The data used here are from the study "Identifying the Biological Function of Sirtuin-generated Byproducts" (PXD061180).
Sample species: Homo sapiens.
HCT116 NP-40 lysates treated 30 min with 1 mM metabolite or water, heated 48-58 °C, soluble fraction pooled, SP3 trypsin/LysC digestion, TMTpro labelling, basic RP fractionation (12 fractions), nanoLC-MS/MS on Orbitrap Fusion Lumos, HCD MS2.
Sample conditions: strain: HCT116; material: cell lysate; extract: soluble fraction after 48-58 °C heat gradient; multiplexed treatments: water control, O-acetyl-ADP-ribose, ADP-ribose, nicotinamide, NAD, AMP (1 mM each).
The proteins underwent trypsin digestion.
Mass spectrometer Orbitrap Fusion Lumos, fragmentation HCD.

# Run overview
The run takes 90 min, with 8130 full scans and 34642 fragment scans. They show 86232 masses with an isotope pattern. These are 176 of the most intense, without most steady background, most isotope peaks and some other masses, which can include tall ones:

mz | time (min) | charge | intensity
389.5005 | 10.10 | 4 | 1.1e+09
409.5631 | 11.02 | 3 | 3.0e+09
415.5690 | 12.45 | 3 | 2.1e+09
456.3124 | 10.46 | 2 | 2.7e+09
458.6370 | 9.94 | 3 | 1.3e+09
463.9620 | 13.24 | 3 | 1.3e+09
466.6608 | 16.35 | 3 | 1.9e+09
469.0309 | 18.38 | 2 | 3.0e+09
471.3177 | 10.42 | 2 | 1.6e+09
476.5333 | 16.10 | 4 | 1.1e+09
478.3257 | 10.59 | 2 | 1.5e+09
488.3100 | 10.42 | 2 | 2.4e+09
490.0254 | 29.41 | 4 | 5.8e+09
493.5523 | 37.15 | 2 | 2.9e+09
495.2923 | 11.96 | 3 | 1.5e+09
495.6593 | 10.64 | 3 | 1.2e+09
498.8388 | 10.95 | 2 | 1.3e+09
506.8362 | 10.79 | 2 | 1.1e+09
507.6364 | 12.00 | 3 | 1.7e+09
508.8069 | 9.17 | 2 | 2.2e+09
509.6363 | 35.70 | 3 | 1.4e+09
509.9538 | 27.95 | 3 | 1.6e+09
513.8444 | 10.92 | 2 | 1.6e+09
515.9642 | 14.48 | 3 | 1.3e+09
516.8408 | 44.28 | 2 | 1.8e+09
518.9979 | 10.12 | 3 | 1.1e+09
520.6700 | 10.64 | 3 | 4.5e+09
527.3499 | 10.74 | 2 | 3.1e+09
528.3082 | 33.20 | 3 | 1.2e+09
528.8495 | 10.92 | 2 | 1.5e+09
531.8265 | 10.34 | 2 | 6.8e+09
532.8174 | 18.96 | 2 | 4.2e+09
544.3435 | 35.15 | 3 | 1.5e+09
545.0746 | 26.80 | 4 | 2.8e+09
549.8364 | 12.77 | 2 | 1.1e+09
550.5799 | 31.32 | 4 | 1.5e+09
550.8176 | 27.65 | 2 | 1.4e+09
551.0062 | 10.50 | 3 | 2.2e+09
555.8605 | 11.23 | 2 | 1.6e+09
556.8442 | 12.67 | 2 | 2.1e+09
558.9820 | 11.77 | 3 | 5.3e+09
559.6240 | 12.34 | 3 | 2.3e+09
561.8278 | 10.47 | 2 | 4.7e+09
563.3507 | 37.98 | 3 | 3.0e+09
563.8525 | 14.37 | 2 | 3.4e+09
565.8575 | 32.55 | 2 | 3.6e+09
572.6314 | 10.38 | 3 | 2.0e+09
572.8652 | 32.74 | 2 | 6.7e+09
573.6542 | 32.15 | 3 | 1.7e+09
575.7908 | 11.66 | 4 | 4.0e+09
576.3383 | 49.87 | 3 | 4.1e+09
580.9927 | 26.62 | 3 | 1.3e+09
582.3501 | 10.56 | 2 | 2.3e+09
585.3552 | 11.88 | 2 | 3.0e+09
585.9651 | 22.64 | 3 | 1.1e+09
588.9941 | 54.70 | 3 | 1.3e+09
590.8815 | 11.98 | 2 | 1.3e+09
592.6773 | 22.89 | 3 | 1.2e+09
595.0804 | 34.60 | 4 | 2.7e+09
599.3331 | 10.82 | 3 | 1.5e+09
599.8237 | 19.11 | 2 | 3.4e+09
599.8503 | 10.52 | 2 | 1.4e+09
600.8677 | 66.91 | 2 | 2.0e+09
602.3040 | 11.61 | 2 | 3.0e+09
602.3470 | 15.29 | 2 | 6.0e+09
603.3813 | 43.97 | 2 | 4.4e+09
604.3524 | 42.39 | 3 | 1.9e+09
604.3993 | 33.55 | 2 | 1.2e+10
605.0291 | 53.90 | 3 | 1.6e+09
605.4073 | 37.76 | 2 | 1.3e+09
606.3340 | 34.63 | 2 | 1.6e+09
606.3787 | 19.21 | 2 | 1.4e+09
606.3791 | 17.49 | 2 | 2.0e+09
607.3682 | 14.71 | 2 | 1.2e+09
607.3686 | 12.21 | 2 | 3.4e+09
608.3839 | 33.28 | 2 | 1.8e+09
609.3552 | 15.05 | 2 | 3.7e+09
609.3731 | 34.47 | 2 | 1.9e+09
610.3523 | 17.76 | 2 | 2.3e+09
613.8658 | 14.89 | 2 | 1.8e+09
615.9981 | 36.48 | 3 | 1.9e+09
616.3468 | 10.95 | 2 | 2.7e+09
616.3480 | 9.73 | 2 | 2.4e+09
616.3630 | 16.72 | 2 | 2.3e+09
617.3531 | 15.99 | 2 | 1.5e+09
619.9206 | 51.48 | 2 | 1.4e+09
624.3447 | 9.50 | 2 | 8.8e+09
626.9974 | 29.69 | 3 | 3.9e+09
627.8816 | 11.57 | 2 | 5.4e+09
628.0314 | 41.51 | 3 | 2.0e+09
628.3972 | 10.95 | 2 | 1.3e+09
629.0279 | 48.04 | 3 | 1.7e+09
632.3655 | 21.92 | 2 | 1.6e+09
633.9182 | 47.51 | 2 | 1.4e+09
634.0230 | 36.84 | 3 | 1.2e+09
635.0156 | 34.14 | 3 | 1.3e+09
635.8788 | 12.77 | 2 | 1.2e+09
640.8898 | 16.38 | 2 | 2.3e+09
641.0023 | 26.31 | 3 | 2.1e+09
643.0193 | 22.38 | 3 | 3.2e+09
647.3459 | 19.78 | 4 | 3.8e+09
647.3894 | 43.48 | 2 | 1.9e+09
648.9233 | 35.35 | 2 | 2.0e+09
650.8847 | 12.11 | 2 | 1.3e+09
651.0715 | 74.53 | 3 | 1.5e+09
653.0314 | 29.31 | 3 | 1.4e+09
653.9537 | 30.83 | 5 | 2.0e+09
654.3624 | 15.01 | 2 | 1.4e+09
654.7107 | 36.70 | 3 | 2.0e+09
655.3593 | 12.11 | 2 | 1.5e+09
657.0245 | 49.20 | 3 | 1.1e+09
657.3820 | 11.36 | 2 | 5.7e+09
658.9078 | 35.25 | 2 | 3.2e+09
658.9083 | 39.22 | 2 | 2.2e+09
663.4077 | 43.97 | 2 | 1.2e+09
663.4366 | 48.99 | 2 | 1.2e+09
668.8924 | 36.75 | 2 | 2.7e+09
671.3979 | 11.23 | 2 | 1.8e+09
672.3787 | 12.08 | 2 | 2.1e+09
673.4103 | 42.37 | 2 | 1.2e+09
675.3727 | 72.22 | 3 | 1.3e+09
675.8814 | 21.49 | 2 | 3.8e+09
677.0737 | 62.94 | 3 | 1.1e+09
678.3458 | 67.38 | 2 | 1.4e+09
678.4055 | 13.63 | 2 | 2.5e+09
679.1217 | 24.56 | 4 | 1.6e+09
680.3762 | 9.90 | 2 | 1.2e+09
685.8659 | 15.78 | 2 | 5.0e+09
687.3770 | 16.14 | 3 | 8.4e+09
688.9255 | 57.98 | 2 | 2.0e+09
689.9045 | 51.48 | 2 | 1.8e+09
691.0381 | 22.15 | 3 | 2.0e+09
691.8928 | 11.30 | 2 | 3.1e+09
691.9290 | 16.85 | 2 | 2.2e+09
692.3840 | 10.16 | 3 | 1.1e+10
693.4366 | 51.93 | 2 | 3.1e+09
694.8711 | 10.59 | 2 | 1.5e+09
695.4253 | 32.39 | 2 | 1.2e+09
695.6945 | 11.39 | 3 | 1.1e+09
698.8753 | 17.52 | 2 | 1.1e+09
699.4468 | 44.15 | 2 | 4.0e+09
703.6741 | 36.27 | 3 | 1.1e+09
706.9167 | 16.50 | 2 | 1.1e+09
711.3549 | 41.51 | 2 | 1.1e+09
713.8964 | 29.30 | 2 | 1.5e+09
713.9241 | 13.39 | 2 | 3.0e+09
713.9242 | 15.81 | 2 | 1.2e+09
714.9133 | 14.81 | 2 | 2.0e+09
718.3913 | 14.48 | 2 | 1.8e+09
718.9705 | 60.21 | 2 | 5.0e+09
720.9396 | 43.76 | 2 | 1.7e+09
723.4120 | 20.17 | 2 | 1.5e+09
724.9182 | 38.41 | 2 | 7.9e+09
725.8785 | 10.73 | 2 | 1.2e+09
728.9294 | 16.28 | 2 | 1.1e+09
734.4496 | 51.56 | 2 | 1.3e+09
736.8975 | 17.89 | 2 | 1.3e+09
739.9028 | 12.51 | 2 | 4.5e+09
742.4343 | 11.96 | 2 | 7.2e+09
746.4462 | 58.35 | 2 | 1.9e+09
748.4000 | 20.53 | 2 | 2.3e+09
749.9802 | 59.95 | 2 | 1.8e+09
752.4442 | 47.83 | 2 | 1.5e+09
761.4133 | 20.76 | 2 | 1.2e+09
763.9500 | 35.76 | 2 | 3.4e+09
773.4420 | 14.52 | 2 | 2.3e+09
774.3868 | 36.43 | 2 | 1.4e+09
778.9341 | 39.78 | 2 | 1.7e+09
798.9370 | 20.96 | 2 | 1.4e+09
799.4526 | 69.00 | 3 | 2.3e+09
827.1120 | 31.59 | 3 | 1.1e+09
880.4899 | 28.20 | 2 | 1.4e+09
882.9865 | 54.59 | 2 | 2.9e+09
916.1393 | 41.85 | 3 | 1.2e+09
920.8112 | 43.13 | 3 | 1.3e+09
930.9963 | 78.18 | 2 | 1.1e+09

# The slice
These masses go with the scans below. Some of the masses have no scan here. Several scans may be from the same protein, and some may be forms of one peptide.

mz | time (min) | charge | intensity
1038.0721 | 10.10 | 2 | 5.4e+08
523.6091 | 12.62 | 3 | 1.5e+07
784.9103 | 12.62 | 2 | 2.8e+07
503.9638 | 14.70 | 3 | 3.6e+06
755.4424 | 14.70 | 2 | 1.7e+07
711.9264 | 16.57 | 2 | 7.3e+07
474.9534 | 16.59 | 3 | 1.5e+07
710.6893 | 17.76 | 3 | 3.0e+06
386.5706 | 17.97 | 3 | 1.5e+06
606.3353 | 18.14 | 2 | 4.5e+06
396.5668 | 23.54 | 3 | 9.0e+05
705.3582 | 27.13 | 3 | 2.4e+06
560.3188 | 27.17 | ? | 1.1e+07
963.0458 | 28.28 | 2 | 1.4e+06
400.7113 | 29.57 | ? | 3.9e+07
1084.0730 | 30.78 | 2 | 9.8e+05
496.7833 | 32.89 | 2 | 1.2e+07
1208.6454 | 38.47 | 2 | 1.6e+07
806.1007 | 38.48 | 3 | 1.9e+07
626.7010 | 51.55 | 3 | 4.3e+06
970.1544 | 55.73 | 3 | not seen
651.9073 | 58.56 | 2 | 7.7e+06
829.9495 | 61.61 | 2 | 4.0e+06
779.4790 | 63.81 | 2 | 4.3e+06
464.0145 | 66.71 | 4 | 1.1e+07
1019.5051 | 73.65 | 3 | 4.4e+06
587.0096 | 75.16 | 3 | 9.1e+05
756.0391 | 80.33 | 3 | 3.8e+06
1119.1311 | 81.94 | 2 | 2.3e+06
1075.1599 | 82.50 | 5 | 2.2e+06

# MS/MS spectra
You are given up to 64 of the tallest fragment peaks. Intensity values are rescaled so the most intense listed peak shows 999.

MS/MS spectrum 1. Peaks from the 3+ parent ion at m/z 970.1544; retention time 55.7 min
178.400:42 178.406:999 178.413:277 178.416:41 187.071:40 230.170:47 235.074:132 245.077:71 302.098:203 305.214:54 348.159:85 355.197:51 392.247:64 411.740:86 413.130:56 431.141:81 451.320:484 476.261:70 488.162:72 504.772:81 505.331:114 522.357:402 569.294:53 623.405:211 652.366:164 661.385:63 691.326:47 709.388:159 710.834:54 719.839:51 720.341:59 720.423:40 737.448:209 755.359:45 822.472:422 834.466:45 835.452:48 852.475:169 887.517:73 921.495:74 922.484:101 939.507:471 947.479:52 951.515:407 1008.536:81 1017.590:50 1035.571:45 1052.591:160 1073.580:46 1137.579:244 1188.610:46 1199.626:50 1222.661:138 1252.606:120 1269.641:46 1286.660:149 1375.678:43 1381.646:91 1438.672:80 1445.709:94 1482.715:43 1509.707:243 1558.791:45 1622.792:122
Peaks accounted for:
451.32	y(1) +K[TMTpro]
522.36	y(2) +A
623.41	y(3) +T
737.45	y(4) +N
852.48	y(5) +D
939.51	y(6) +S
1052.59	y(7) +L
1199.63	y(8) +M[Oxidation]
1286.66	y(9) +S
392.25	b(1) +[TMTpro]-S
505.33	b(2) +I
652.37	b(3) +M[Oxidation]
709.39	b(4) +G
822.47	b(5) +L
951.52	b(6) +E
1008.54	b(7) +G
1137.58	b(8) +E
1252.61	b(9) +D
1381.65	b(10) +E
1438.67	b(11) +G
1509.71	b(12) +A
1622.79	b(13) +I
720.42	y(4)-NH3
834.47	y(5)-H2O
835.45	y(5)-NH3
921.50	y(6)-H2O
922.48	y(6)-NH3
1035.57	y(7)-NH3
1222.66	y(9)-CH4SO
1269.64	y(9)-NH3
887.52	b(6)-CH4SO
1073.58	b(8)-CH4SO
1188.61	b(9)-CH4SO
1445.71	b(12)-CH4SO
1558.79	b(13)-CH4SO
187.07	internal-EG
235.07	internal-SM[Oxidation]
245.08	internal-ED
302.10	internal-GED
348.16	internal-ISM[Oxidation]
431.14	internal-EGED
305.21	intact tag
Potential peptides:
1. [TMTpro]-SIM[Oxidation]GLEGEDEGAISM[Oxidation]LSDNTAK[TMTpro] (prob. 99%)

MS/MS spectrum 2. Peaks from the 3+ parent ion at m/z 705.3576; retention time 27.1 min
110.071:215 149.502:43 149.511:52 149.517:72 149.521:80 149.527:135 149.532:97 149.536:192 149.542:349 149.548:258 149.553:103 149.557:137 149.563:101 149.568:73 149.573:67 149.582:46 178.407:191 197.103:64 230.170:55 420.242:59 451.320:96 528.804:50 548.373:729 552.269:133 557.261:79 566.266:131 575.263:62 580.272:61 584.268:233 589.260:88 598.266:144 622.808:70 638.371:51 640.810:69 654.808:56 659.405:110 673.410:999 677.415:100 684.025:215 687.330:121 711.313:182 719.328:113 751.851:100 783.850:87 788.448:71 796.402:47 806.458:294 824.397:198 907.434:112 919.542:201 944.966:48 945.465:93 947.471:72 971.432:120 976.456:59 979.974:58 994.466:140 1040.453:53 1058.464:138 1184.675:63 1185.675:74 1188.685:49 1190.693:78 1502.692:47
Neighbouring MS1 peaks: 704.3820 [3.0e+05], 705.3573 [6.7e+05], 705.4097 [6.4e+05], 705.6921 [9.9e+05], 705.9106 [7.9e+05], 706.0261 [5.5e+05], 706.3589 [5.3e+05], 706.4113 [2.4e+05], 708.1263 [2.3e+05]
Peaks accounted for:
451.32	y(1) +K[TMTpro]
548.37	y(2) +P
677.42	y(3) +E
806.46	y(4) +E
919.54	y(5) +L
528.80	y(6)++ +H
420.24	b(1) +[TMTpro]-D
580.27	b(2) +C[Carbamidomethyl]
711.31	b(3) +M
824.40	b(4) +L
971.43	b(5) +M[Oxidation]
1058.46	b(6) +S
598.27	b(7)++ +H
654.81	b(8)++ +L
719.33	b(9)++ +E
783.85	b(10)++ +E
659.41	y(3)-H2O
788.45	y(4)-H2O
907.43	b(5)-CH4SO
994.47	b(6)-CH4SO
1040.45	b(6)-H2O
589.26	b(7)-H2O++
1502.69	b(10)-CH4SO
796.40	a(4)
684.03	precursor-CH4SO+++
110.07	imm H
Potential peptides:
1. [TMTpro]-DC[Carbamidomethyl]MLM[Oxidation]SHLEEPK[TMTpro] (prob. 99%)

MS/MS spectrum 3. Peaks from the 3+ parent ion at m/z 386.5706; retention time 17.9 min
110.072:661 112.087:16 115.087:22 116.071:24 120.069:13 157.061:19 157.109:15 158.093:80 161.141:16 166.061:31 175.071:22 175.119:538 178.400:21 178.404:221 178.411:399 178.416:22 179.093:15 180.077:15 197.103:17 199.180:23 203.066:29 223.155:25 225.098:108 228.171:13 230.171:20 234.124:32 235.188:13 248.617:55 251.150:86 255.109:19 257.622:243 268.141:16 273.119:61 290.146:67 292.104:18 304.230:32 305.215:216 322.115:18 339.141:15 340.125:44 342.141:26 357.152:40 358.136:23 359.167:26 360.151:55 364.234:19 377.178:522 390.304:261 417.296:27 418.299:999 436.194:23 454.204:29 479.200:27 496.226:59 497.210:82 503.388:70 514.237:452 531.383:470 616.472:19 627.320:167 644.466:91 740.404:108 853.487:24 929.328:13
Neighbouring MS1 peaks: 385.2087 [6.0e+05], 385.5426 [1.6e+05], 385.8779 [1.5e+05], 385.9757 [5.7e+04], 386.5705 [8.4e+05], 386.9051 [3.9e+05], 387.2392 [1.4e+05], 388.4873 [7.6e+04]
Peaks accounted for:
175.12	y(1) +R
290.15	y(2) +D
377.18	y(3) +S
514.24	y(4) +H
257.62	y(4)++
627.32	y(5) +L
740.40	y(6) +L
418.30	b(1) +[TMTpro]-L
531.38	b(2) +L
644.47	b(3) +L
157.11	y(1)-H2O
158.09	y(1)-NH3
273.12	y(2)-NH3
359.17	y(3)-H2O
360.15	y(3)-NH3
496.23	y(4)-H2O
497.21	y(4)-NH3
248.62	y(4)-H2O++
390.30	a(1)
503.39	a(2)
616.47	a(3)
175.07	internal-SD-CO
197.10	internal-HS-CO
203.07	internal-SD
223.16	internal-LH-CO
225.10	internal-HS
251.15	internal-LH
322.12	internal-HSD-H2O
340.13	internal-HSD
364.23	internal-LLH
110.07	imm H
112.09	imm R-NH3
305.22	intact tag
Potential peptides:
1. [TMTpro]-LLLHSDR (prob. 99%)

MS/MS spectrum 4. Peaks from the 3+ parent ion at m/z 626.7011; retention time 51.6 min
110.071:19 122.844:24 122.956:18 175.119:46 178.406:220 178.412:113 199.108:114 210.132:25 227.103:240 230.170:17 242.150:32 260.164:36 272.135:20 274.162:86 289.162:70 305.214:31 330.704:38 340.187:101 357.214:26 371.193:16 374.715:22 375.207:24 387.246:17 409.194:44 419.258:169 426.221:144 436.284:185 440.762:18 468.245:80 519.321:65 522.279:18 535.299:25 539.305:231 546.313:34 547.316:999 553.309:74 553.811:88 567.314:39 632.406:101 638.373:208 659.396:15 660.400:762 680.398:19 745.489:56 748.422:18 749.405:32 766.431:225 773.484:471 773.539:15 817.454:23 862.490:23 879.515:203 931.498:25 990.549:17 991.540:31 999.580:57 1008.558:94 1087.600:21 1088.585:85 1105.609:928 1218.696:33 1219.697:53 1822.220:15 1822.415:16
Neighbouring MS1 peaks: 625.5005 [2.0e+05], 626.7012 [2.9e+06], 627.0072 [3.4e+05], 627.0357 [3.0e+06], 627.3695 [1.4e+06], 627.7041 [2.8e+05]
Peaks accounted for:
175.12	y(1) +R
289.16	y(2) +N
426.22	y(3) +H
539.31	y(4) +I
638.37	y(5) +V
766.43	y(6) +Q
879.52	y(7) +L
1008.56	y(8) +E
1105.61	y(9) +P
553.31	y(9)++
1218.70	y(10) +L
419.26	b(1) +[TMTpro]-N
547.32	b(2) +Q
660.40	b(3) +L
773.48	b(4) +L
999.58	b(6) +PE
272.14	y(2)-NH3
409.19	y(3)-NH3
522.28	y(4)-NH3
749.41	y(6)-NH3
375.21	y(6)-NH3++
862.49	y(7)-NH3
990.55	y(8)-H2O
991.54	y(8)-NH3
1087.60	y(9)-H2O
1088.59	y(9)-NH3
519.32	a(2)
632.41	a(3)
745.49	a(4)
199.11	internal-PE-CO
227.10	internal-PE
242.15	internal-QL
340.19	internal-LPE
371.19	internal-ELQ
468.25	internal-PELQ
567.31	internal-PELQV
680.40	internal-PELQVI
110.07	imm H
305.21	intact tag
553.81	y(9)++ isotope
Potential peptides:
1. [TMTpro]-NQLLPELQVIHNR (prob. 99%)

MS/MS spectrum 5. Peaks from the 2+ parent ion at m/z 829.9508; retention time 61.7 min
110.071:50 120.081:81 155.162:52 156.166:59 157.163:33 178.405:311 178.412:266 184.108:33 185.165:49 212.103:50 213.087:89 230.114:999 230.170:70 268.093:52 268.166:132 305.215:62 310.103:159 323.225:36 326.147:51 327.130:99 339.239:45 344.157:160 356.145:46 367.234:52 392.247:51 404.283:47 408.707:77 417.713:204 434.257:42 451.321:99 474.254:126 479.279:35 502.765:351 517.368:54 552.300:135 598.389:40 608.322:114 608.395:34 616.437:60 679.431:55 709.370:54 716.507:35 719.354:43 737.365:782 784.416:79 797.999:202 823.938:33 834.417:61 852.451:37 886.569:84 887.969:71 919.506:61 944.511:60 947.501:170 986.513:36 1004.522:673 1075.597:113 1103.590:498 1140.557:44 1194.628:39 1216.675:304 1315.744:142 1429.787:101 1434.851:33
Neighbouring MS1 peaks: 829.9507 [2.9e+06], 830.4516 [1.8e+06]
Peaks accounted for:
230.11	y(2) +PN
344.16	y(3) +N
392.25	b(1) +[TMTpro]-S
479.28	b(2) +S
608.32	b(3) +E
737.37	b(4) +E
834.42	b(5) +P
947.50	b(6) +L
1004.52	b(7) +G
1103.59	b(8) +V
1216.68	b(9) +L
1315.74	b(10) +V
1429.79	b(11) +N
212.10	y(2)-H2O
213.09	y(2)-NH3
326.15	y(3)-H2O
327.13	y(3)-NH3
719.35	b(4)-H2O
986.51	b(7)-H2O
709.37	a(4)
919.51	a(6)
1075.60	a(8)
268.17	internal-PLG
356.15	internal-EEP
367.23	internal-PLGV
305.22	intact tag
Potential peptides:
1. [TMTpro]-SSEEPLGVLVNPN (prob. 99%)

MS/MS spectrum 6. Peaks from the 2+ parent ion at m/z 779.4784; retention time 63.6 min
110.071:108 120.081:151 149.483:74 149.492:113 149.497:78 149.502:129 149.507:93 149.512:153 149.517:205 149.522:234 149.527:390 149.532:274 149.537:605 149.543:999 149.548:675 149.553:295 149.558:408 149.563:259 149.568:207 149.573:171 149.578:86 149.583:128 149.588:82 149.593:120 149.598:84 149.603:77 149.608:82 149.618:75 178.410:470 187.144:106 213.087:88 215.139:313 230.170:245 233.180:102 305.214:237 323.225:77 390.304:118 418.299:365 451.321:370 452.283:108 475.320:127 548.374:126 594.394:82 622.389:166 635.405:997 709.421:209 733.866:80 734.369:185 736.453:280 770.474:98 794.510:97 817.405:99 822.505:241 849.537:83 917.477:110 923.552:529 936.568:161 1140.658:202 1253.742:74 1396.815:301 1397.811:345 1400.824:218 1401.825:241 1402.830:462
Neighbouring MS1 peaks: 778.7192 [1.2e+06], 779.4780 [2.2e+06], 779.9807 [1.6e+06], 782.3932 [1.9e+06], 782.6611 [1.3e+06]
Peaks accounted for:
451.32	y(1) +K[TMTpro]
635.41	y(3) +PS
736.45	y(4) +T
849.54	y(5) +L
936.57	y(6) +S
1140.66	y(8) +GF
418.30	b(1) +[TMTpro]-L
475.32	b(2) +G
622.39	b(3) +F
709.42	b(4) +S
822.51	b(5) +L
923.55	b(6) +T
390.30	a(1)
594.39	a(3)
794.51	a(5)
770.47	precursor-H2O++
120.08	imm F
305.21	intact tag
Potential peptides:
1. [TMTpro]-LGFSLTPSK[TMTpro] (prob. 99%)

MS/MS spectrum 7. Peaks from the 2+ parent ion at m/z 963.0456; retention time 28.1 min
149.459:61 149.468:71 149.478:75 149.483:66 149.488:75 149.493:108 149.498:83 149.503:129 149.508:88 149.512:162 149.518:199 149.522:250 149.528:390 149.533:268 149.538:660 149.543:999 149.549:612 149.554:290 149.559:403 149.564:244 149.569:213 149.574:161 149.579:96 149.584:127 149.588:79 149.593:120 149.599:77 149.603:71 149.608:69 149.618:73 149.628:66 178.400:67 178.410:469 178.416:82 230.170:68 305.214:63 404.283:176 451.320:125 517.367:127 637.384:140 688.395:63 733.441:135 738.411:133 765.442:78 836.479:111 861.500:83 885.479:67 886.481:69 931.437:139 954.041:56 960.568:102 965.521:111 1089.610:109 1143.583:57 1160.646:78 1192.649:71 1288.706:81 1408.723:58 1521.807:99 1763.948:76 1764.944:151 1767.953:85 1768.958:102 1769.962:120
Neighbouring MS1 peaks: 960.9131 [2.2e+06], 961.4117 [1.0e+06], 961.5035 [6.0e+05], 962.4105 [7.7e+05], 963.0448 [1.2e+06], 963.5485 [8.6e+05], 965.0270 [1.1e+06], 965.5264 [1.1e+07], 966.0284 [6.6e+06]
Peaks accounted for:
451.32	y(1) +K[TMTpro]
637.38	y(3) +GE
765.44	y(4) +Q
836.48	y(5) +A
965.52	y(6) +E
1192.65	y(8) +QV
1408.72	y(10) +TD
1521.81	y(11) +L
404.28	b(1) +[TMTpro]-V
517.37	b(2) +L
733.44	b(4) +TD
861.50	b(5) +Q
960.57	b(6) +V
1089.61	b(7) +E
1160.65	b(8) +A
1288.71	b(9) +Q
954.04	precursor-H2O++
305.21	intact tag
Potential peptides:
1. [TMTpro]-VLTDQVEAQGEK[TMTpro] (prob. 99%)

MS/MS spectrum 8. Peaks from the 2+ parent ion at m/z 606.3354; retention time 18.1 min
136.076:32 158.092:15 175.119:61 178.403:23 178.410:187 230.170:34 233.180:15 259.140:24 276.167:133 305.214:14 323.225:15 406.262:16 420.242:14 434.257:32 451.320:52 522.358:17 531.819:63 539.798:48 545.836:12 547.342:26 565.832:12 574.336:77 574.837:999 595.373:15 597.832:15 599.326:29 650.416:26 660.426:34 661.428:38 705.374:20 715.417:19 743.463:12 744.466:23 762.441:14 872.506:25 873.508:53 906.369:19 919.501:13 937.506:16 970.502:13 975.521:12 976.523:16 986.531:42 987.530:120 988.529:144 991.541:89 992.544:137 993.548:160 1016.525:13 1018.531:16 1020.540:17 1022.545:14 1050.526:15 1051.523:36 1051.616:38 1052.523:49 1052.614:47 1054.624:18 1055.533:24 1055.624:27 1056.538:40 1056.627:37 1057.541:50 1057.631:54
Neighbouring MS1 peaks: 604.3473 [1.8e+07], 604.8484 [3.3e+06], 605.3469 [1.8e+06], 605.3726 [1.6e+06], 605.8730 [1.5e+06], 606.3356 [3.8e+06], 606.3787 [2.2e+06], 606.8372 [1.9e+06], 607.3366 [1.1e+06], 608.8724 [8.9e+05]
Peaks accounted for:
175.12	y(1) +R
276.17	y(2) +T
434.26	b(1) +[TMTpro]-E
547.34	b(2) +L
660.43	b(3) +L
158.09	y(1)-NH3
259.14	y(2)-NH3
743.46	b(4)-CH4SO
872.51	b(5)-CH4SO
406.26	a(1)
574.34	precursor-CH4SO++
305.21	intact tag
Potential peptides:
1. [TMTpro]-ELLM[Oxidation]ETR (prob. 90%)

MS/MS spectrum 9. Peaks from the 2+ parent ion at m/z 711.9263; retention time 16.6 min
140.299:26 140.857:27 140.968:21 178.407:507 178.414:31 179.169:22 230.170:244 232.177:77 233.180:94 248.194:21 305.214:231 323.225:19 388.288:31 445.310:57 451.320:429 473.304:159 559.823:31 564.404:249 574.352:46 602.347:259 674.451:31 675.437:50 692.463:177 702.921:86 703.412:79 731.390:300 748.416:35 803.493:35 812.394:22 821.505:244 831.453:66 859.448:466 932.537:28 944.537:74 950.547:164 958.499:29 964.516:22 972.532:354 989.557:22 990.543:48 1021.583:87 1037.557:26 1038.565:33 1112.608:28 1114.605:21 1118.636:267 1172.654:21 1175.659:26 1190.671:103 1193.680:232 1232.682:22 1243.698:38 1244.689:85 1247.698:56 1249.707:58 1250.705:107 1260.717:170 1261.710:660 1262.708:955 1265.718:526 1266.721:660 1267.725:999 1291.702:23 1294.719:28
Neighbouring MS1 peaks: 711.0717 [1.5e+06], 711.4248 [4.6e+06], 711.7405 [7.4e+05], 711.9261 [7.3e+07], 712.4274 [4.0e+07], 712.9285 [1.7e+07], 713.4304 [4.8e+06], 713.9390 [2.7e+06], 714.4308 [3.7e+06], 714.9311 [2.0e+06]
Peaks accounted for:
451.32	y(1) +K[TMTpro]
564.40	y(2) +L
692.46	y(3) +Q
821.51	y(4) +E
950.55	y(5) +E
1021.58	y(6) +A
473.30	b(2) +[TMTpro]-PA
602.35	b(3) +E
731.39	b(4) +E
859.45	b(5) +Q
972.53	b(6) +L
674.45	y(3)-H2O
675.44	y(3)-NH3
803.49	y(4)-H2O
932.54	y(5)-H2O
445.31	a(2)
574.35	a(3)
831.45	a(5)
944.54	a(6)
702.92	precursor-H2O++
703.41	precursor-NH3++
305.21	intact tag
Potential peptides:
1. [TMTpro]-PAEEQLK[TMTpro] (prob. 99%)

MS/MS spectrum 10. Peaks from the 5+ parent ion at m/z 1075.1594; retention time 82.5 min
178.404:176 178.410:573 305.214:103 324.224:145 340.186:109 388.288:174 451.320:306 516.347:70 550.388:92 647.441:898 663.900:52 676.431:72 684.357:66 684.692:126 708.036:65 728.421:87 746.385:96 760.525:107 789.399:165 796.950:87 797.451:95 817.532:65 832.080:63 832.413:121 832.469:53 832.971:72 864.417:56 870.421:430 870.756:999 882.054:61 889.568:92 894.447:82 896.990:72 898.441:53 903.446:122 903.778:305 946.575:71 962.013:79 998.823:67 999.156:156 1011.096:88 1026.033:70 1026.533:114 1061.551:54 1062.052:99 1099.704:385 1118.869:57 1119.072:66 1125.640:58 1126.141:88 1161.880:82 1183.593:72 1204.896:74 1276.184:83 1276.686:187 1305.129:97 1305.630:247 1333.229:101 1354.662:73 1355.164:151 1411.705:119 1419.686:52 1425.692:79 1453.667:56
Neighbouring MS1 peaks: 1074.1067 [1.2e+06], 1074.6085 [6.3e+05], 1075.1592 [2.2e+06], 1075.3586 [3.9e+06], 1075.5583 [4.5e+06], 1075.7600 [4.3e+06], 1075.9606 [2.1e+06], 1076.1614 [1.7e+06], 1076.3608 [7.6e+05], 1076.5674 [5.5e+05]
Peaks accounted for: nothing assigned
Potential peptides: none found

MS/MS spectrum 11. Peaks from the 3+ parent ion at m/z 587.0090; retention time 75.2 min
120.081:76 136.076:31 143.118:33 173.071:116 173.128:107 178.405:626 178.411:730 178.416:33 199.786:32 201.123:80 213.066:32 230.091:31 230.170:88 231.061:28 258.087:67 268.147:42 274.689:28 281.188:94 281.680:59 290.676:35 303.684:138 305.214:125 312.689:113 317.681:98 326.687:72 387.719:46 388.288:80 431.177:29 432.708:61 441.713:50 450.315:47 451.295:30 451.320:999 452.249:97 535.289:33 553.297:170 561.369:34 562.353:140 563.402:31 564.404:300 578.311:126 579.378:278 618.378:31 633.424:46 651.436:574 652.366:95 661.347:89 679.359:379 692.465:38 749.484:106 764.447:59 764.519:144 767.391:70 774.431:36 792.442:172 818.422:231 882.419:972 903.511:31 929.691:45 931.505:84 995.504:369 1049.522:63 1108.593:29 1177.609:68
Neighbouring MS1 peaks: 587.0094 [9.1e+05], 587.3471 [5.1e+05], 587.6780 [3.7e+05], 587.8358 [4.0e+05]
Peaks accounted for:
451.32	y(1) +K[TMTpro]
564.40	y(2) +L
651.44	y(3) +S
764.52	y(4) +L
452.25	b(1) +[TMTpro]-M[Oxidation]
553.30	b(2) +T
652.37	b(3) +V
767.39	b(4) +D
882.42	b(5) +D
995.50	b(6) +L
1108.59	b(7) +L
633.42	y(3)-H2O
535.29	b(2)-H2O
818.42	b(5)-CH4SO
931.51	b(6)-CH4SO
1177.61	b(8)-H2O
173.13	internal-TV-CO
201.12	internal-TV
231.06	internal-DD
431.18	internal-TVDD
305.21	intact tag
Potential peptides:
1. [TMTpro]-M[Oxidation]TVDDLLSLK[TMTpro] (prob. 99%)

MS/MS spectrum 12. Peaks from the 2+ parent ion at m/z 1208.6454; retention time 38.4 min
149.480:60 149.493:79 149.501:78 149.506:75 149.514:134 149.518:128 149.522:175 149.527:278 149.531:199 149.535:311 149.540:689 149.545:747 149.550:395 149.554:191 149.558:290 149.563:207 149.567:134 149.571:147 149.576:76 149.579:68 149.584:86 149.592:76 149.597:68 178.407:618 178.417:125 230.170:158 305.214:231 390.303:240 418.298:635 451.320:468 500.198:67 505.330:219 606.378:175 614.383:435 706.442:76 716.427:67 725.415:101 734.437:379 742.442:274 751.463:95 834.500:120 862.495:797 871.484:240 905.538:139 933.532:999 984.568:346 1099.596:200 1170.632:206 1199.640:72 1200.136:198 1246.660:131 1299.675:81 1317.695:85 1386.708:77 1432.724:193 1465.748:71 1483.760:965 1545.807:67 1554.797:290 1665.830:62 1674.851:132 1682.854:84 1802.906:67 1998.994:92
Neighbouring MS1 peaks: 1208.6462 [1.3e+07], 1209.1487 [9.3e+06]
Peaks accounted for:
451.32	y(1) +K[TMTpro]
614.38	y(2) +Y
742.44	y(3) +Q
871.48	y(4) +E
984.57	y(5) +L
1099.60	y(6) +D
1170.63	y(7) +A
1299.68	y(8) +E
1386.71	y(9) +S
1483.76	y(10) +P
1554.80	y(11) +A
1682.85	y(12) +Q
1998.99	y(15) +STQ
418.30	b(1) +[TMTpro]-I
505.33	b(2) +S
606.38	b(3) +T
734.44	b(4) +Q
862.50	b(5) +Q
933.53	b(6) +A
1246.66	b(9) +PSE
1317.70	b(10) +A
1432.72	b(11) +D
1545.81	b(12) +L
1674.85	b(13) +E
1802.91	b(14) +Q
725.42	y(3)-NH3
1465.75	y(10)-H2O
1665.83	y(12)-NH3
716.43	b(4)-H2O
390.30	a(1)
706.44	a(4)
834.50	a(5)
905.54	a(6)
1199.64	precursor-H2O++
1200.14	precursor-NH3++
500.20	internal-PSEAD
305.21	intact tag
Potential peptides:
1. [TMTpro]-ISTQQAPSEADLEQYK[TMTpro] (prob. 99%)

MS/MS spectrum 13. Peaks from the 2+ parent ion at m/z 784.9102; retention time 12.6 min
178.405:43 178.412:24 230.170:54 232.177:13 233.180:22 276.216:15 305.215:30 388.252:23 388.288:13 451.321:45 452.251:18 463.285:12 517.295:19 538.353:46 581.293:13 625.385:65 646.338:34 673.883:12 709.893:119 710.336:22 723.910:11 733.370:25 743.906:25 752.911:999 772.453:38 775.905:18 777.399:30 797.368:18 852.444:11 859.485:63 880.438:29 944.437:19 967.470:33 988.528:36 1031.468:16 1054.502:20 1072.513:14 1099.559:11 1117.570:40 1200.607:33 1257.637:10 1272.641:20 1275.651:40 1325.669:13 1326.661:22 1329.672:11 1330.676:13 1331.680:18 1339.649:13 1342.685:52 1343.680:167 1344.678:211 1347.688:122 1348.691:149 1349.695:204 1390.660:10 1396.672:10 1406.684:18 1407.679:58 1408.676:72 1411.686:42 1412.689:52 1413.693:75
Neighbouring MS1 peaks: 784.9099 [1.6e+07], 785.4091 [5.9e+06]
Peaks accounted for:
451.32	y(1) +K[TMTpro]
538.35	y(2) +S
625.39	y(3) +S
772.45	y(4) +F
859.49	y(5) +S
988.53	y(6) +E
1117.57	y(7) +E
452.25	b(1) +[TMTpro]-M[Oxidation]
581.29	b(2) +E
710.34	b(3) +E
797.37	b(4) +S
944.44	b(5) +F
1031.47	b(6) +S
1099.56	y(7)-H2O
517.30	b(2)-CH4SO
646.34	b(3)-CH4SO
733.37	b(4)-CH4SO
880.44	b(5)-CH4SO
967.47	b(6)-CH4SO
1054.50	b(7)-CH4SO
752.91	precursor-CH4SO++
775.91	precursor-H2O++
305.22	intact tag
Potential peptides:
1. [TMTpro]-M[Oxidation]EESFSSK[TMTpro] (prob. 90%)

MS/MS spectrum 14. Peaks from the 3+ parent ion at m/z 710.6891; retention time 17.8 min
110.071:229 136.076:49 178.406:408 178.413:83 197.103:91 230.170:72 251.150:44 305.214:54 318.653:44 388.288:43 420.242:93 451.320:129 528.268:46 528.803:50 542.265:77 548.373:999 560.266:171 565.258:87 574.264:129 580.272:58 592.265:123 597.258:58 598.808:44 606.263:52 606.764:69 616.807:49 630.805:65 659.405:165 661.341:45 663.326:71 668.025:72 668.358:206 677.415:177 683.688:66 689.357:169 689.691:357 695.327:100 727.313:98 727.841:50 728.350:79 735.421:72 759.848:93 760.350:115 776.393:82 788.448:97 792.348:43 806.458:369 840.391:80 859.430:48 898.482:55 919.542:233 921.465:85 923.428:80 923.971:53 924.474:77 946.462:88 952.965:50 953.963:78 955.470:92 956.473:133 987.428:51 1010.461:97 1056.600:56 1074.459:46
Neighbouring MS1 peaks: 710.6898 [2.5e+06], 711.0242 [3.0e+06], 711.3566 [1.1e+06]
Relative to scan 2, this peptide measures about 15.99 Da heavier. Recurring here: scan 2's b(1), b(2), y(1), y(2), y(3), y(4), y(5) and y(6)++. Moved by the same mass, divided by the ion's charge: that scan's b(3) to 727.31, b(4) to 840.39, b(5) to 987.43, b(6) to 1074.46, b(7)++ to 606.26.
Peaks accounted for:
451.32	y(1) +K[TMTpro]
548.37	y(2) +P
677.42	y(3) +E
806.46	y(4) +E
919.54	y(5) +L
1056.60	y(6) +H
528.80	y(6)++
420.24	b(1) +[TMTpro]-D
580.27	b(2) +C[Carbamidomethyl]
727.31	b(3) +M[Oxidation]
840.39	b(4) +L
987.43	b(5) +M[Oxidation]
1074.46	b(6) +S
606.26	b(7)++ +H
659.41	y(3)-H2O
788.45	y(4)-H2O
776.39	b(4)-CH4SO
923.43	b(5)-CH4SO
1010.46	b(6)-CH4SO
597.26	b(7)-H2O++
689.36	precursor-CH4SO+++
251.15	internal-HL
110.07	imm H
305.21	intact tag
606.76	b(7)++ isotope
689.69	precursor-CH4SO+++ isotope
Potential peptides:
1. [TMTpro]-DC[Carbamidomethyl]M[Oxidation]LM[Oxidation]SHLEEPK[TMTpro] (prob. 99%)

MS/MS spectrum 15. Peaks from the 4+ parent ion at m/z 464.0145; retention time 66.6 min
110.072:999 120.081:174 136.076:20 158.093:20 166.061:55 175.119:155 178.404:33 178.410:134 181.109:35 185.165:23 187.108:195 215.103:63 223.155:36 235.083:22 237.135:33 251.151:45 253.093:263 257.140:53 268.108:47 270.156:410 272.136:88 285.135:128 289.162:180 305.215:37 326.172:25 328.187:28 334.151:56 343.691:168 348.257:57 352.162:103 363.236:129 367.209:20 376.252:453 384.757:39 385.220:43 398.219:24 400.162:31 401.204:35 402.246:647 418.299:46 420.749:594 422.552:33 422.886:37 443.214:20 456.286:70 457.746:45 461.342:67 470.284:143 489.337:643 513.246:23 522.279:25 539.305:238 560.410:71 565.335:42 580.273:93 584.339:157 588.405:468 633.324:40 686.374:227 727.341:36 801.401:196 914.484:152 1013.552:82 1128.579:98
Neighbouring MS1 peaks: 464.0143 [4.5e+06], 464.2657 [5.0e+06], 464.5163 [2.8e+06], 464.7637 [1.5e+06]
Peaks accounted for:
175.12	y(1) +R
289.16	y(2) +N
402.25	y(3) +L
539.31	y(4) +H
270.16	y(4)++
686.37	y(5) +F
343.69	y(5)++
801.40	y(6) +D
401.20	y(6)++
914.48	y(7) +L
457.75	y(7)++
1013.55	y(8) +V
1128.58	y(9) +D
633.32	y(10)++ +H
422.55	y(10)+++
376.25	b(1) +[TMTpro]-A
489.34	b(2) +L
588.41	b(3) +V
363.24	b(4)++ +H
420.75	b(5)++ +D
470.28	b(6)++ +V
584.34	b(8)++ +LD
158.09	y(1)-NH3
272.14	y(2)-NH3
385.22	y(3)-NH3
522.28	y(4)-NH3
348.26	a(1)
461.34	a(2)
560.41	a(3)
187.11	internal-DV-CO
215.10	internal-DV
223.16	internal-HL-CO
237.14	internal-VH
251.15	internal-HL
253.09	internal-HD
257.14	internal-FH-CO
285.14	internal-FH
328.19	internal-DVL
352.16	internal-VHD
398.22	internal-FHL
400.16	internal-DFH
443.21	internal-DVLD
513.25	internal-LDFH
110.07	imm H
120.08	imm F
305.22	intact tag
422.89	y(10)+++ isotope
Potential peptides:
1. [TMTpro]-ALVHDVLDFHLNR (prob. 99%)

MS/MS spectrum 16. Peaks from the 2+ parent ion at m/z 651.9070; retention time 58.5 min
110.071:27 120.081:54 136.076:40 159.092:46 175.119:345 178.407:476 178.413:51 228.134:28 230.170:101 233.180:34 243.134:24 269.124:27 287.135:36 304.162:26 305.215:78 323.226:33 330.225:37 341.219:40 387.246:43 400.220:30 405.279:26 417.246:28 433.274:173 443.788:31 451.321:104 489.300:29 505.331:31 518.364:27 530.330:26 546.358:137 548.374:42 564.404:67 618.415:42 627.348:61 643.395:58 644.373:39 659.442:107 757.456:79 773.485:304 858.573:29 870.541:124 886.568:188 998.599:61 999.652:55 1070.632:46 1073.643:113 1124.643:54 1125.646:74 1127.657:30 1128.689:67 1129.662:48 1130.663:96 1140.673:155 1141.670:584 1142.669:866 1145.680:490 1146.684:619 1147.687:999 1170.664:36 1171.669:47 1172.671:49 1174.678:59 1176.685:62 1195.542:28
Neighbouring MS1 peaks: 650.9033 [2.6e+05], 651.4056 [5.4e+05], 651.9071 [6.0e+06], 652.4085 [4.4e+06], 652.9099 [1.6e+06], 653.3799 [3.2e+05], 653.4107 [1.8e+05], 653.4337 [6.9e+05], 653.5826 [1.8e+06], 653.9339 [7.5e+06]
Peaks accounted for:
175.12	y(1) +R
304.16	y(2) +E
417.25	y(3) +I
530.33	y(4) +I
644.37	y(5) +N
757.46	y(6) +L
870.54	y(7) +I
433.27	b(1) +[TMTpro]-Q
546.36	b(2) +I
659.44	b(3) +L
773.49	b(4) +N
886.57	b(5) +I
999.65	b(6) +I
1128.69	b(7) +E
287.14	y(2)-NH3
400.22	y(3)-NH3
627.35	y(5)-NH3
405.28	a(1)
518.36	a(2)
858.57	a(5)
643.40	precursor-NH3++
341.22	internal-ILN
305.22	intact tag
Potential peptides:
1. [TMTpro]-QILNIIER (prob. 99%)

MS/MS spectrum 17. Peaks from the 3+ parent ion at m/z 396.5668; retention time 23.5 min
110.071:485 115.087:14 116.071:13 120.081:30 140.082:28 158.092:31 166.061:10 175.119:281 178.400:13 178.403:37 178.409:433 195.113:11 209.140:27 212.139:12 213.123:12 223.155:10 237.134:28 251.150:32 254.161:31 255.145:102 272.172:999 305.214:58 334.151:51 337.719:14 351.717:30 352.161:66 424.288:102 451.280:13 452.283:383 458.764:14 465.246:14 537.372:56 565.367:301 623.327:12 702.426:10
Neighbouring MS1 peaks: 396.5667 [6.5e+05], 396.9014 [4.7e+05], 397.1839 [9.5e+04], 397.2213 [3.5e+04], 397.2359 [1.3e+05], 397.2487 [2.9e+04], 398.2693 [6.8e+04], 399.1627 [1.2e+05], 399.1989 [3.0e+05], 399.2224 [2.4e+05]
Peaks accounted for:
175.12	y(1) +R
272.17	y(2) +P
623.33	y(5) +HVD
452.28	b(1) +[TMTpro]-F
565.37	b(2) +L
702.43	b(3) +H
351.72	b(3)++
458.76	b(5)++ +VD
158.09	y(1)-NH3
254.16	y(2)-H2O
255.15	y(2)-NH3
424.29	a(1)
537.37	a(2)
209.14	internal-HV-CO
223.16	internal-LH-CO
237.13	internal-HV
251.15	internal-LH
352.16	internal-HVD
465.25	internal-LHVD
110.07	imm H
120.08	imm F
305.21	intact tag
Potential peptides:
1. [TMTpro]-FLHVDPR (prob. 95%)

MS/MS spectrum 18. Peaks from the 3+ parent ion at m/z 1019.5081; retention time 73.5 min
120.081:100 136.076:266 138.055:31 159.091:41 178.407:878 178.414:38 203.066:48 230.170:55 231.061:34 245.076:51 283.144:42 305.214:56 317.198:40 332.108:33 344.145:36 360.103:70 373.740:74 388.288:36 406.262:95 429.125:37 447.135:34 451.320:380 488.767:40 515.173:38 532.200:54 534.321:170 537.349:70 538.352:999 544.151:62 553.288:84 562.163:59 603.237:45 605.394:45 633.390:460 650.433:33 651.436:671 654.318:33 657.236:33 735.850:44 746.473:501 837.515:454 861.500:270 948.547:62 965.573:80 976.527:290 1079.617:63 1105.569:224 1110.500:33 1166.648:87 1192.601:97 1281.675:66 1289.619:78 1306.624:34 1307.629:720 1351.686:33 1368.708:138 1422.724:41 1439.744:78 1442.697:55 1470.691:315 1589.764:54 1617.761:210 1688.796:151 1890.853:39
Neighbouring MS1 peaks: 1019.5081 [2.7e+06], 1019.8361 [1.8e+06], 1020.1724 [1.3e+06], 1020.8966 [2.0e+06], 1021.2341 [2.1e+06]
Peaks accounted for:
451.32	y(1) +K[TMTpro]
538.35	y(2) +S
651.44	y(3) +L
837.52	y(4) +W
965.57	y(5) +Q
1079.62	y(6) +N
1166.65	y(7) +S
1281.68	y(8) +D
1368.71	y(9) +S
1439.74	y(10) +A
406.26	b(1) +[TMTpro]-T
534.32	b(2) +Q
633.39	b(3) +V
746.47	b(4) +I
861.50	b(5) +D
976.53	b(6) +D
1105.57	b(7) +E
1192.60	b(8) +S
1307.63	b(9) +D
1470.69	b(10) +Y
1617.76	b(11) +F
1688.80	b(12) +A
1890.85	b(14) +SD
948.55	y(5)-NH3
1351.69	y(9)-NH3
1422.72	y(10)-NH3
1289.62	b(9)-H2O
605.39	a(3)
1442.70	a(10)
1589.76	a(11)
203.07	internal-SD
231.06	internal-DD
245.08	internal-DE
332.11	internal-DES
344.15	internal-IDD
360.10	internal-DDE
447.14	internal-DDES
120.08	imm F
136.08	imm Y
159.09	imm W
305.21	intact tag
Potential peptides:
1. [TMTpro]-TQVIDDESDYFASDSNQWLSK[TMTpro] (prob. 99%)

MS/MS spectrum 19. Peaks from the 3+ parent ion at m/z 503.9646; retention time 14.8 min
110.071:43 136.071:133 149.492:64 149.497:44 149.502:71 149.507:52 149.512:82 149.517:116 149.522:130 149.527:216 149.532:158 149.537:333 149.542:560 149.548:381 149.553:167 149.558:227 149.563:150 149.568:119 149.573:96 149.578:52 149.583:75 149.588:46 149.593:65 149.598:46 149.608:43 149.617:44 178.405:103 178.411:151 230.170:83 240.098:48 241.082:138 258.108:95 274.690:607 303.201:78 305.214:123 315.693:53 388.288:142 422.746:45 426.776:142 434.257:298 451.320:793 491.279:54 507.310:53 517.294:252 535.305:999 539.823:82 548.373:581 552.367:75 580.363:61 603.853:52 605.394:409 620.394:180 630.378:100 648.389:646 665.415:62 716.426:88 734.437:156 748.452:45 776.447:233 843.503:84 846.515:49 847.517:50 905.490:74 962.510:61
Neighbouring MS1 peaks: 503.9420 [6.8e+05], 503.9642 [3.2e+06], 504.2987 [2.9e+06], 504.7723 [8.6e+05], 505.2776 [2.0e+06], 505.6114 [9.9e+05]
Peaks accounted for:
451.32	y(1) +K[TMTpro]
548.37	y(2) +P
274.69	y(2)++
605.39	y(3) +G
303.20	y(3)++
734.44	y(4) +E
434.26	b(1) +[TMTpro]-E
535.31	b(2) +T
648.39	b(3) +L
776.45	b(4) +Q
905.49	b(5) +E
962.51	b(6) +G
716.43	y(4)-H2O
422.75	y(5)-H2O++
517.29	b(2)-H2O
630.38	b(3)-H2O
507.31	a(2)
620.39	a(3)
748.45	a(4)
240.10	internal-QE-H2O
258.11	internal-QE
305.21	intact tag
Potential peptides:
1. [TMTpro]-ETLQEGPK[TMTpro] (prob. 99%)

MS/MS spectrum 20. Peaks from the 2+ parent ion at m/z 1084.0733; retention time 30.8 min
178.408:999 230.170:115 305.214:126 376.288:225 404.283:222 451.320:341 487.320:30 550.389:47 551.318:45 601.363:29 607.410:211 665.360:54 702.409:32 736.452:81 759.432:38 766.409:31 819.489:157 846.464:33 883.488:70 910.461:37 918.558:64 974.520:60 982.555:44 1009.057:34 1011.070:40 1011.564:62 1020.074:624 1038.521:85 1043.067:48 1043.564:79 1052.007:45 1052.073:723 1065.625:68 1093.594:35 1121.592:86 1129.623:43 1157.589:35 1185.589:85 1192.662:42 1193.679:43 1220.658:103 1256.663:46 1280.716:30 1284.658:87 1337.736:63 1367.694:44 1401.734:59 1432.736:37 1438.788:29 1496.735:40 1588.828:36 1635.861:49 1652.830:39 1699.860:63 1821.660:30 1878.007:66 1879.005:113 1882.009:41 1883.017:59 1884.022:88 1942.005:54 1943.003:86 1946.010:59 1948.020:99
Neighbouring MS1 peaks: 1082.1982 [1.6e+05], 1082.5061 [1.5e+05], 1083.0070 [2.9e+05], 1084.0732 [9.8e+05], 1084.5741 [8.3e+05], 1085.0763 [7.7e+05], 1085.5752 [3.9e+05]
Peaks accounted for:
451.32	y(1) +K[TMTpro]
550.39	y(2) +V
607.41	y(3) +G
736.45	y(4) +E
883.49	y(5) +M[Oxidation]
982.56	y(6) +V
1129.62	y(7) +F
1401.73	y(10) +GSQ
404.28	b(1) +[TMTpro]-V
551.32	b(2) +M[Oxidation]
665.36	b(3) +N
766.41	b(4) +T
910.46	b(6) +GS
1038.52	b(7) +Q
1185.59	b(8) +F
1284.66	b(9) +V
819.49	y(5)-CH4SO
918.56	y(6)-CH4SO
1065.63	y(7)-CH4SO
1193.68	y(8)-CH4SO
1280.72	y(9)-CH4SO
1337.74	y(10)-CH4SO
1438.79	y(11)-CH4SO
1699.86	y(13)-CH4SO
487.32	b(2)-CH4SO
601.36	b(3)-CH4SO
702.41	b(4)-CH4SO
759.43	b(5)-CH4SO
846.46	b(6)-CH4SO
974.52	b(7)-CH4SO
1121.59	b(8)-CH4SO
1220.66	b(9)-CH4SO
1367.69	b(10)-CH4SO
1496.74	b(11)-CH4SO
1652.83	b(13)-CH4SO
376.29	a(1)
1157.59	a(8)
1256.66	a(9)
1052.07	precursor-CH4SO++
305.21	intact tag
Potential peptides:
1. [TMTpro]-VM[Oxidation]NTGSQFVM[Oxidation]EGVK[TMTpro] (prob. 99%)

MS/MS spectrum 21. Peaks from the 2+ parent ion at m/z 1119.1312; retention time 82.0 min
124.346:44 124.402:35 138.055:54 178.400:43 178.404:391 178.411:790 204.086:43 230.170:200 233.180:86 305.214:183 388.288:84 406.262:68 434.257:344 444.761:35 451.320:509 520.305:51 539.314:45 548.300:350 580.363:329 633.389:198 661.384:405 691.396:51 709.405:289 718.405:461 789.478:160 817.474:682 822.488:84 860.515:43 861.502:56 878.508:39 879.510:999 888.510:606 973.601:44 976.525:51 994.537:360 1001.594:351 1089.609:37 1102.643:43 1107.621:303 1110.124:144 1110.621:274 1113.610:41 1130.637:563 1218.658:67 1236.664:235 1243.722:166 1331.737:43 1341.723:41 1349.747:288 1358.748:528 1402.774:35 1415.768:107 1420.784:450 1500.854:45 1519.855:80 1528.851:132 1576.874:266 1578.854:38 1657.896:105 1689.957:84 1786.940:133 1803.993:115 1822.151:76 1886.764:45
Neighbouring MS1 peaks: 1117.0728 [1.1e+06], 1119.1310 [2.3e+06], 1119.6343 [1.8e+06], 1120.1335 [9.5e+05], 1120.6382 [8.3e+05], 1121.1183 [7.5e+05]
Peaks accounted for:
451.32	y(1) +K[TMTpro]
580.36	y(2) +E
709.41	y(3) +E
822.49	y(4) +L
879.51	y(5) +G
994.54	y(6) +D
1107.62	y(7) +I
1236.66	y(8) +E
1349.75	y(9) +L
1420.78	y(10) +A
1519.86	y(11) +V
1576.87	y(12) +G
1689.96	y(13) +L
1803.99	y(14) +N
434.26	b(1) +[TMTpro]-E
548.30	b(2) +N
661.38	b(3) +L
718.41	b(4) +G
817.47	b(5) +V
888.51	b(6) +A
1001.59	b(7) +L
1130.64	b(8) +E
1243.72	b(9) +I
1358.75	b(10) +D
1415.77	b(11) +G
1528.85	b(12) +L
1657.90	b(13) +E
1786.94	b(14) +E
691.40	y(3)-H2O
861.50	y(5)-H2O
976.53	y(6)-H2O
1089.61	y(7)-H2O
1218.66	y(8)-H2O
1331.74	y(9)-H2O
1402.77	y(10)-H2O
1113.61	b(8)-NH3
1341.72	b(10)-NH3
406.26	a(1)
520.31	a(2)
633.39	a(3)
789.48	a(5)
860.52	a(6)
973.60	a(7)
1102.64	a(8)
1500.85	a(12)
1110.12	precursor-H2O++
1110.62	precursor-NH3++
305.21	intact tag
Potential peptides:
1. [TMTpro]-ENLGVALEIDGLEEK[TMTpro] (prob. 99%)

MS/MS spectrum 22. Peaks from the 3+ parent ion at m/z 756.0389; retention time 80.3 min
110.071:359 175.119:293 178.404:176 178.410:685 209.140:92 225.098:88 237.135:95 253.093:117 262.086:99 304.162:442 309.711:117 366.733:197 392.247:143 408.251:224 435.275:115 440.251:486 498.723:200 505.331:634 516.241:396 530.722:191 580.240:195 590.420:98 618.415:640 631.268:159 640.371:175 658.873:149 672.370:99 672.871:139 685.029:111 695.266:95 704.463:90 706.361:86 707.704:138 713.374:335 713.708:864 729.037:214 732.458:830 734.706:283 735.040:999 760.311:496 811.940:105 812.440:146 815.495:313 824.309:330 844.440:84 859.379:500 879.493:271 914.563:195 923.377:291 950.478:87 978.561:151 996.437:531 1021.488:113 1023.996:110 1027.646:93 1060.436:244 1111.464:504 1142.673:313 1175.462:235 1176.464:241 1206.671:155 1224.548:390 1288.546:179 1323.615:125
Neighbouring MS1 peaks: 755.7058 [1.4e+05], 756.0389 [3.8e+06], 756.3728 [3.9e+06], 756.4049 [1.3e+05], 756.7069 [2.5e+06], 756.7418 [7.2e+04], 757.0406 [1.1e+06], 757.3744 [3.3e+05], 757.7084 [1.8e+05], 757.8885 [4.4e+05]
Peaks accounted for:
175.12	y(1) +R
304.16	y(2) +E
580.24	y(4) +M[Oxidation]E
695.27	y(5) +D
824.31	y(6) +E
923.38	y(7) +V
1060.44	y(8) +H
530.72	y(8)++
1175.46	y(9) +D
1288.55	y(10) +L
392.25	b(1) +[TMTpro]-S
505.33	b(2) +L
618.42	b(3) +I
732.46	b(4) +N
879.49	b(5) +M[Oxidation]
978.56	b(6) +V
1206.67	b(8) +LD
672.37	b(9)++ +H
516.24	y(4)-CH4SO
631.27	y(5)-CH4SO
760.31	y(6)-CH4SO
859.38	y(7)-CH4SO
996.44	y(8)-CH4SO
498.72	y(8)-CH4SO++
1111.46	y(9)-CH4SO
1224.55	y(10)-CH4SO
1323.62	y(11)-CH4SO
815.50	b(5)-CH4SO
914.56	b(6)-CH4SO
1027.65	b(7)-CH4SO
1142.67	b(8)-CH4SO
590.42	a(3)
704.46	a(4)
734.71	precursor-CH4SO+++
110.07	imm H
672.87	b(9)++ isotope
1176.46	y(9) isotope
Potential peptides:
1. [TMTpro]-SLINM[Oxidation]VLDHVEDM[Oxidation]EER (prob. 99%)

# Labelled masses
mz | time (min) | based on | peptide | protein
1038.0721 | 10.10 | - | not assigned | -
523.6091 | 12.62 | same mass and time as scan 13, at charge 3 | [TMTpro]-M[Oxidation]EESFSSK[TMTpro] | TMPO
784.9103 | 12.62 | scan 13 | [TMTpro]-M[Oxidation]EESFSSK[TMTpro] | TMPO
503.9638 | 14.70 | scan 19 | [TMTpro]-ETLQEGPK[TMTpro] | ERCC6L
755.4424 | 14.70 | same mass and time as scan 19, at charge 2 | [TMTpro]-ETLQEGPK[TMTpro] | ERCC6L
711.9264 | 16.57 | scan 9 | [TMTpro]-PAEEQLK[TMTpro] | IPO11
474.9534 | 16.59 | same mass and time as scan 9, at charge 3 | [TMTpro]-PAEEQLK[TMTpro] | IPO11
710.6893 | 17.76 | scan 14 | [TMTpro]-DC[Carbamidomethyl]M[Oxidation]LM[Oxidation]SHLEEPK[TMTpro] | IPO11
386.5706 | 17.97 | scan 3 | [TMTpro]-LLLHSDR | SCFD1
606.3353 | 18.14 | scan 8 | [TMTpro]-ELLM[Oxidation]ETR | ERCC6L
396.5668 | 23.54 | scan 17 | [TMTpro]-FLHVDPR | TMPO
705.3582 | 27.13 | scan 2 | [TMTpro]-DC[Carbamidomethyl]MLM[Oxidation]SHLEEPK[TMTpro] | IPO11
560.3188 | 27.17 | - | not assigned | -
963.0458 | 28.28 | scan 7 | [TMTpro]-VLTDQVEAQGEK[TMTpro] | PPFIBP1 (or a close relative)
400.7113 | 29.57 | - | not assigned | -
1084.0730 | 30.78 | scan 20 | [TMTpro]-VM[Oxidation]NTGSQFVM[Oxidation]EGVK[TMTpro] | SCFD1
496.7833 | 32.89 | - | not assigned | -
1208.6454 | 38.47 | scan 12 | [TMTpro]-ISTQQAPSEADLEQYK[TMTpro] | SCFD1
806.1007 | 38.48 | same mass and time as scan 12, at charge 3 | [TMTpro]-ISTQQAPSEADLEQYK[TMTpro] | SCFD1
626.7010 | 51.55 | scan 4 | [TMTpro]-NQLLPELQVIHNR | IPO11
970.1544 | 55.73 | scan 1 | [TMTpro]-SIM[Oxidation]GLEGEDEGAISM[Oxidation]LSDNTAK[TMTpro] | SCFD1
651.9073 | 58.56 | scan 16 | [TMTpro]-QILNIIER | ERCC6L
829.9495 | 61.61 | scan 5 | [TMTpro]-SSEEPLGVLVNPN | TRIP4
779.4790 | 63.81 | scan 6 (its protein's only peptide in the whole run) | [TMTpro]-LGFSLTPSK[TMTpro] | COIL (rests on one peptide)
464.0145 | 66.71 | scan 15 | [TMTpro]-ALVHDVLDFHLNR | SCFD1
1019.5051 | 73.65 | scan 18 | [TMTpro]-TQVIDDESDYFASDSNQWLSK[TMTpro] | TRIP4
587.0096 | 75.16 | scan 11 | [TMTpro]-M[Oxidation]TVDDLLSLK[TMTpro] | PPFIBP1
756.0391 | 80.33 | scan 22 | [TMTpro]-SLINM[Oxidation]VLDHVEDM[Oxidation]EER | ERCC6L
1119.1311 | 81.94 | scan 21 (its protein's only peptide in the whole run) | [TMTpro]-ENLGVALEIDGLEEK[TMTpro] | CCDC167 (rests on one peptide)
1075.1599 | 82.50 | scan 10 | not assigned | -

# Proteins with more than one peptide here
- Scans 1, 3, 12, 15 and 20: 5 peptides of Sec1 family domain-containing protein 1 (SCFD1, Q8WVM8). These scans cover residues 74-80, 279-291, 360-381, 462-477 and 523-536 of its 642 residues.
- Scans 2, 4, 9 and 14: 3 peptides of Importin-11 (IPO11, Q9UI26). These scans cover residues 27-33, 476-488 and 893-904 of its 975 residues.
- Scans 5 and 18: 2 peptides of Activating signal cointegrator 1 (TRIP4, Q15650). These scans cover residues 280-300 and 371-383 of its 581 residues.
- Scans 7 and 11: 2 peptides of Liprin-beta-1 (PPFIBP1, Q86W92). These scans cover residues 122-133 and 753-762 of its 1011 residues. 1 of the peptides could also come from a close relative.
- Scans 8, 16, 19 and 22: 4 peptides of DNA excision repair protein ERCC-6-like (ERCC6L, Q2NKX8). These scans cover residues 392-398, 487-494, 846-853 and 1098-1113 of its 1250 residues.
- Scans 13 and 17: 2 peptides of Lamina-associated polypeptide 2, isoforms beta/gamma (TMPO, P42167). These scans cover residues 382-389 and 445-451 of its 454 residues.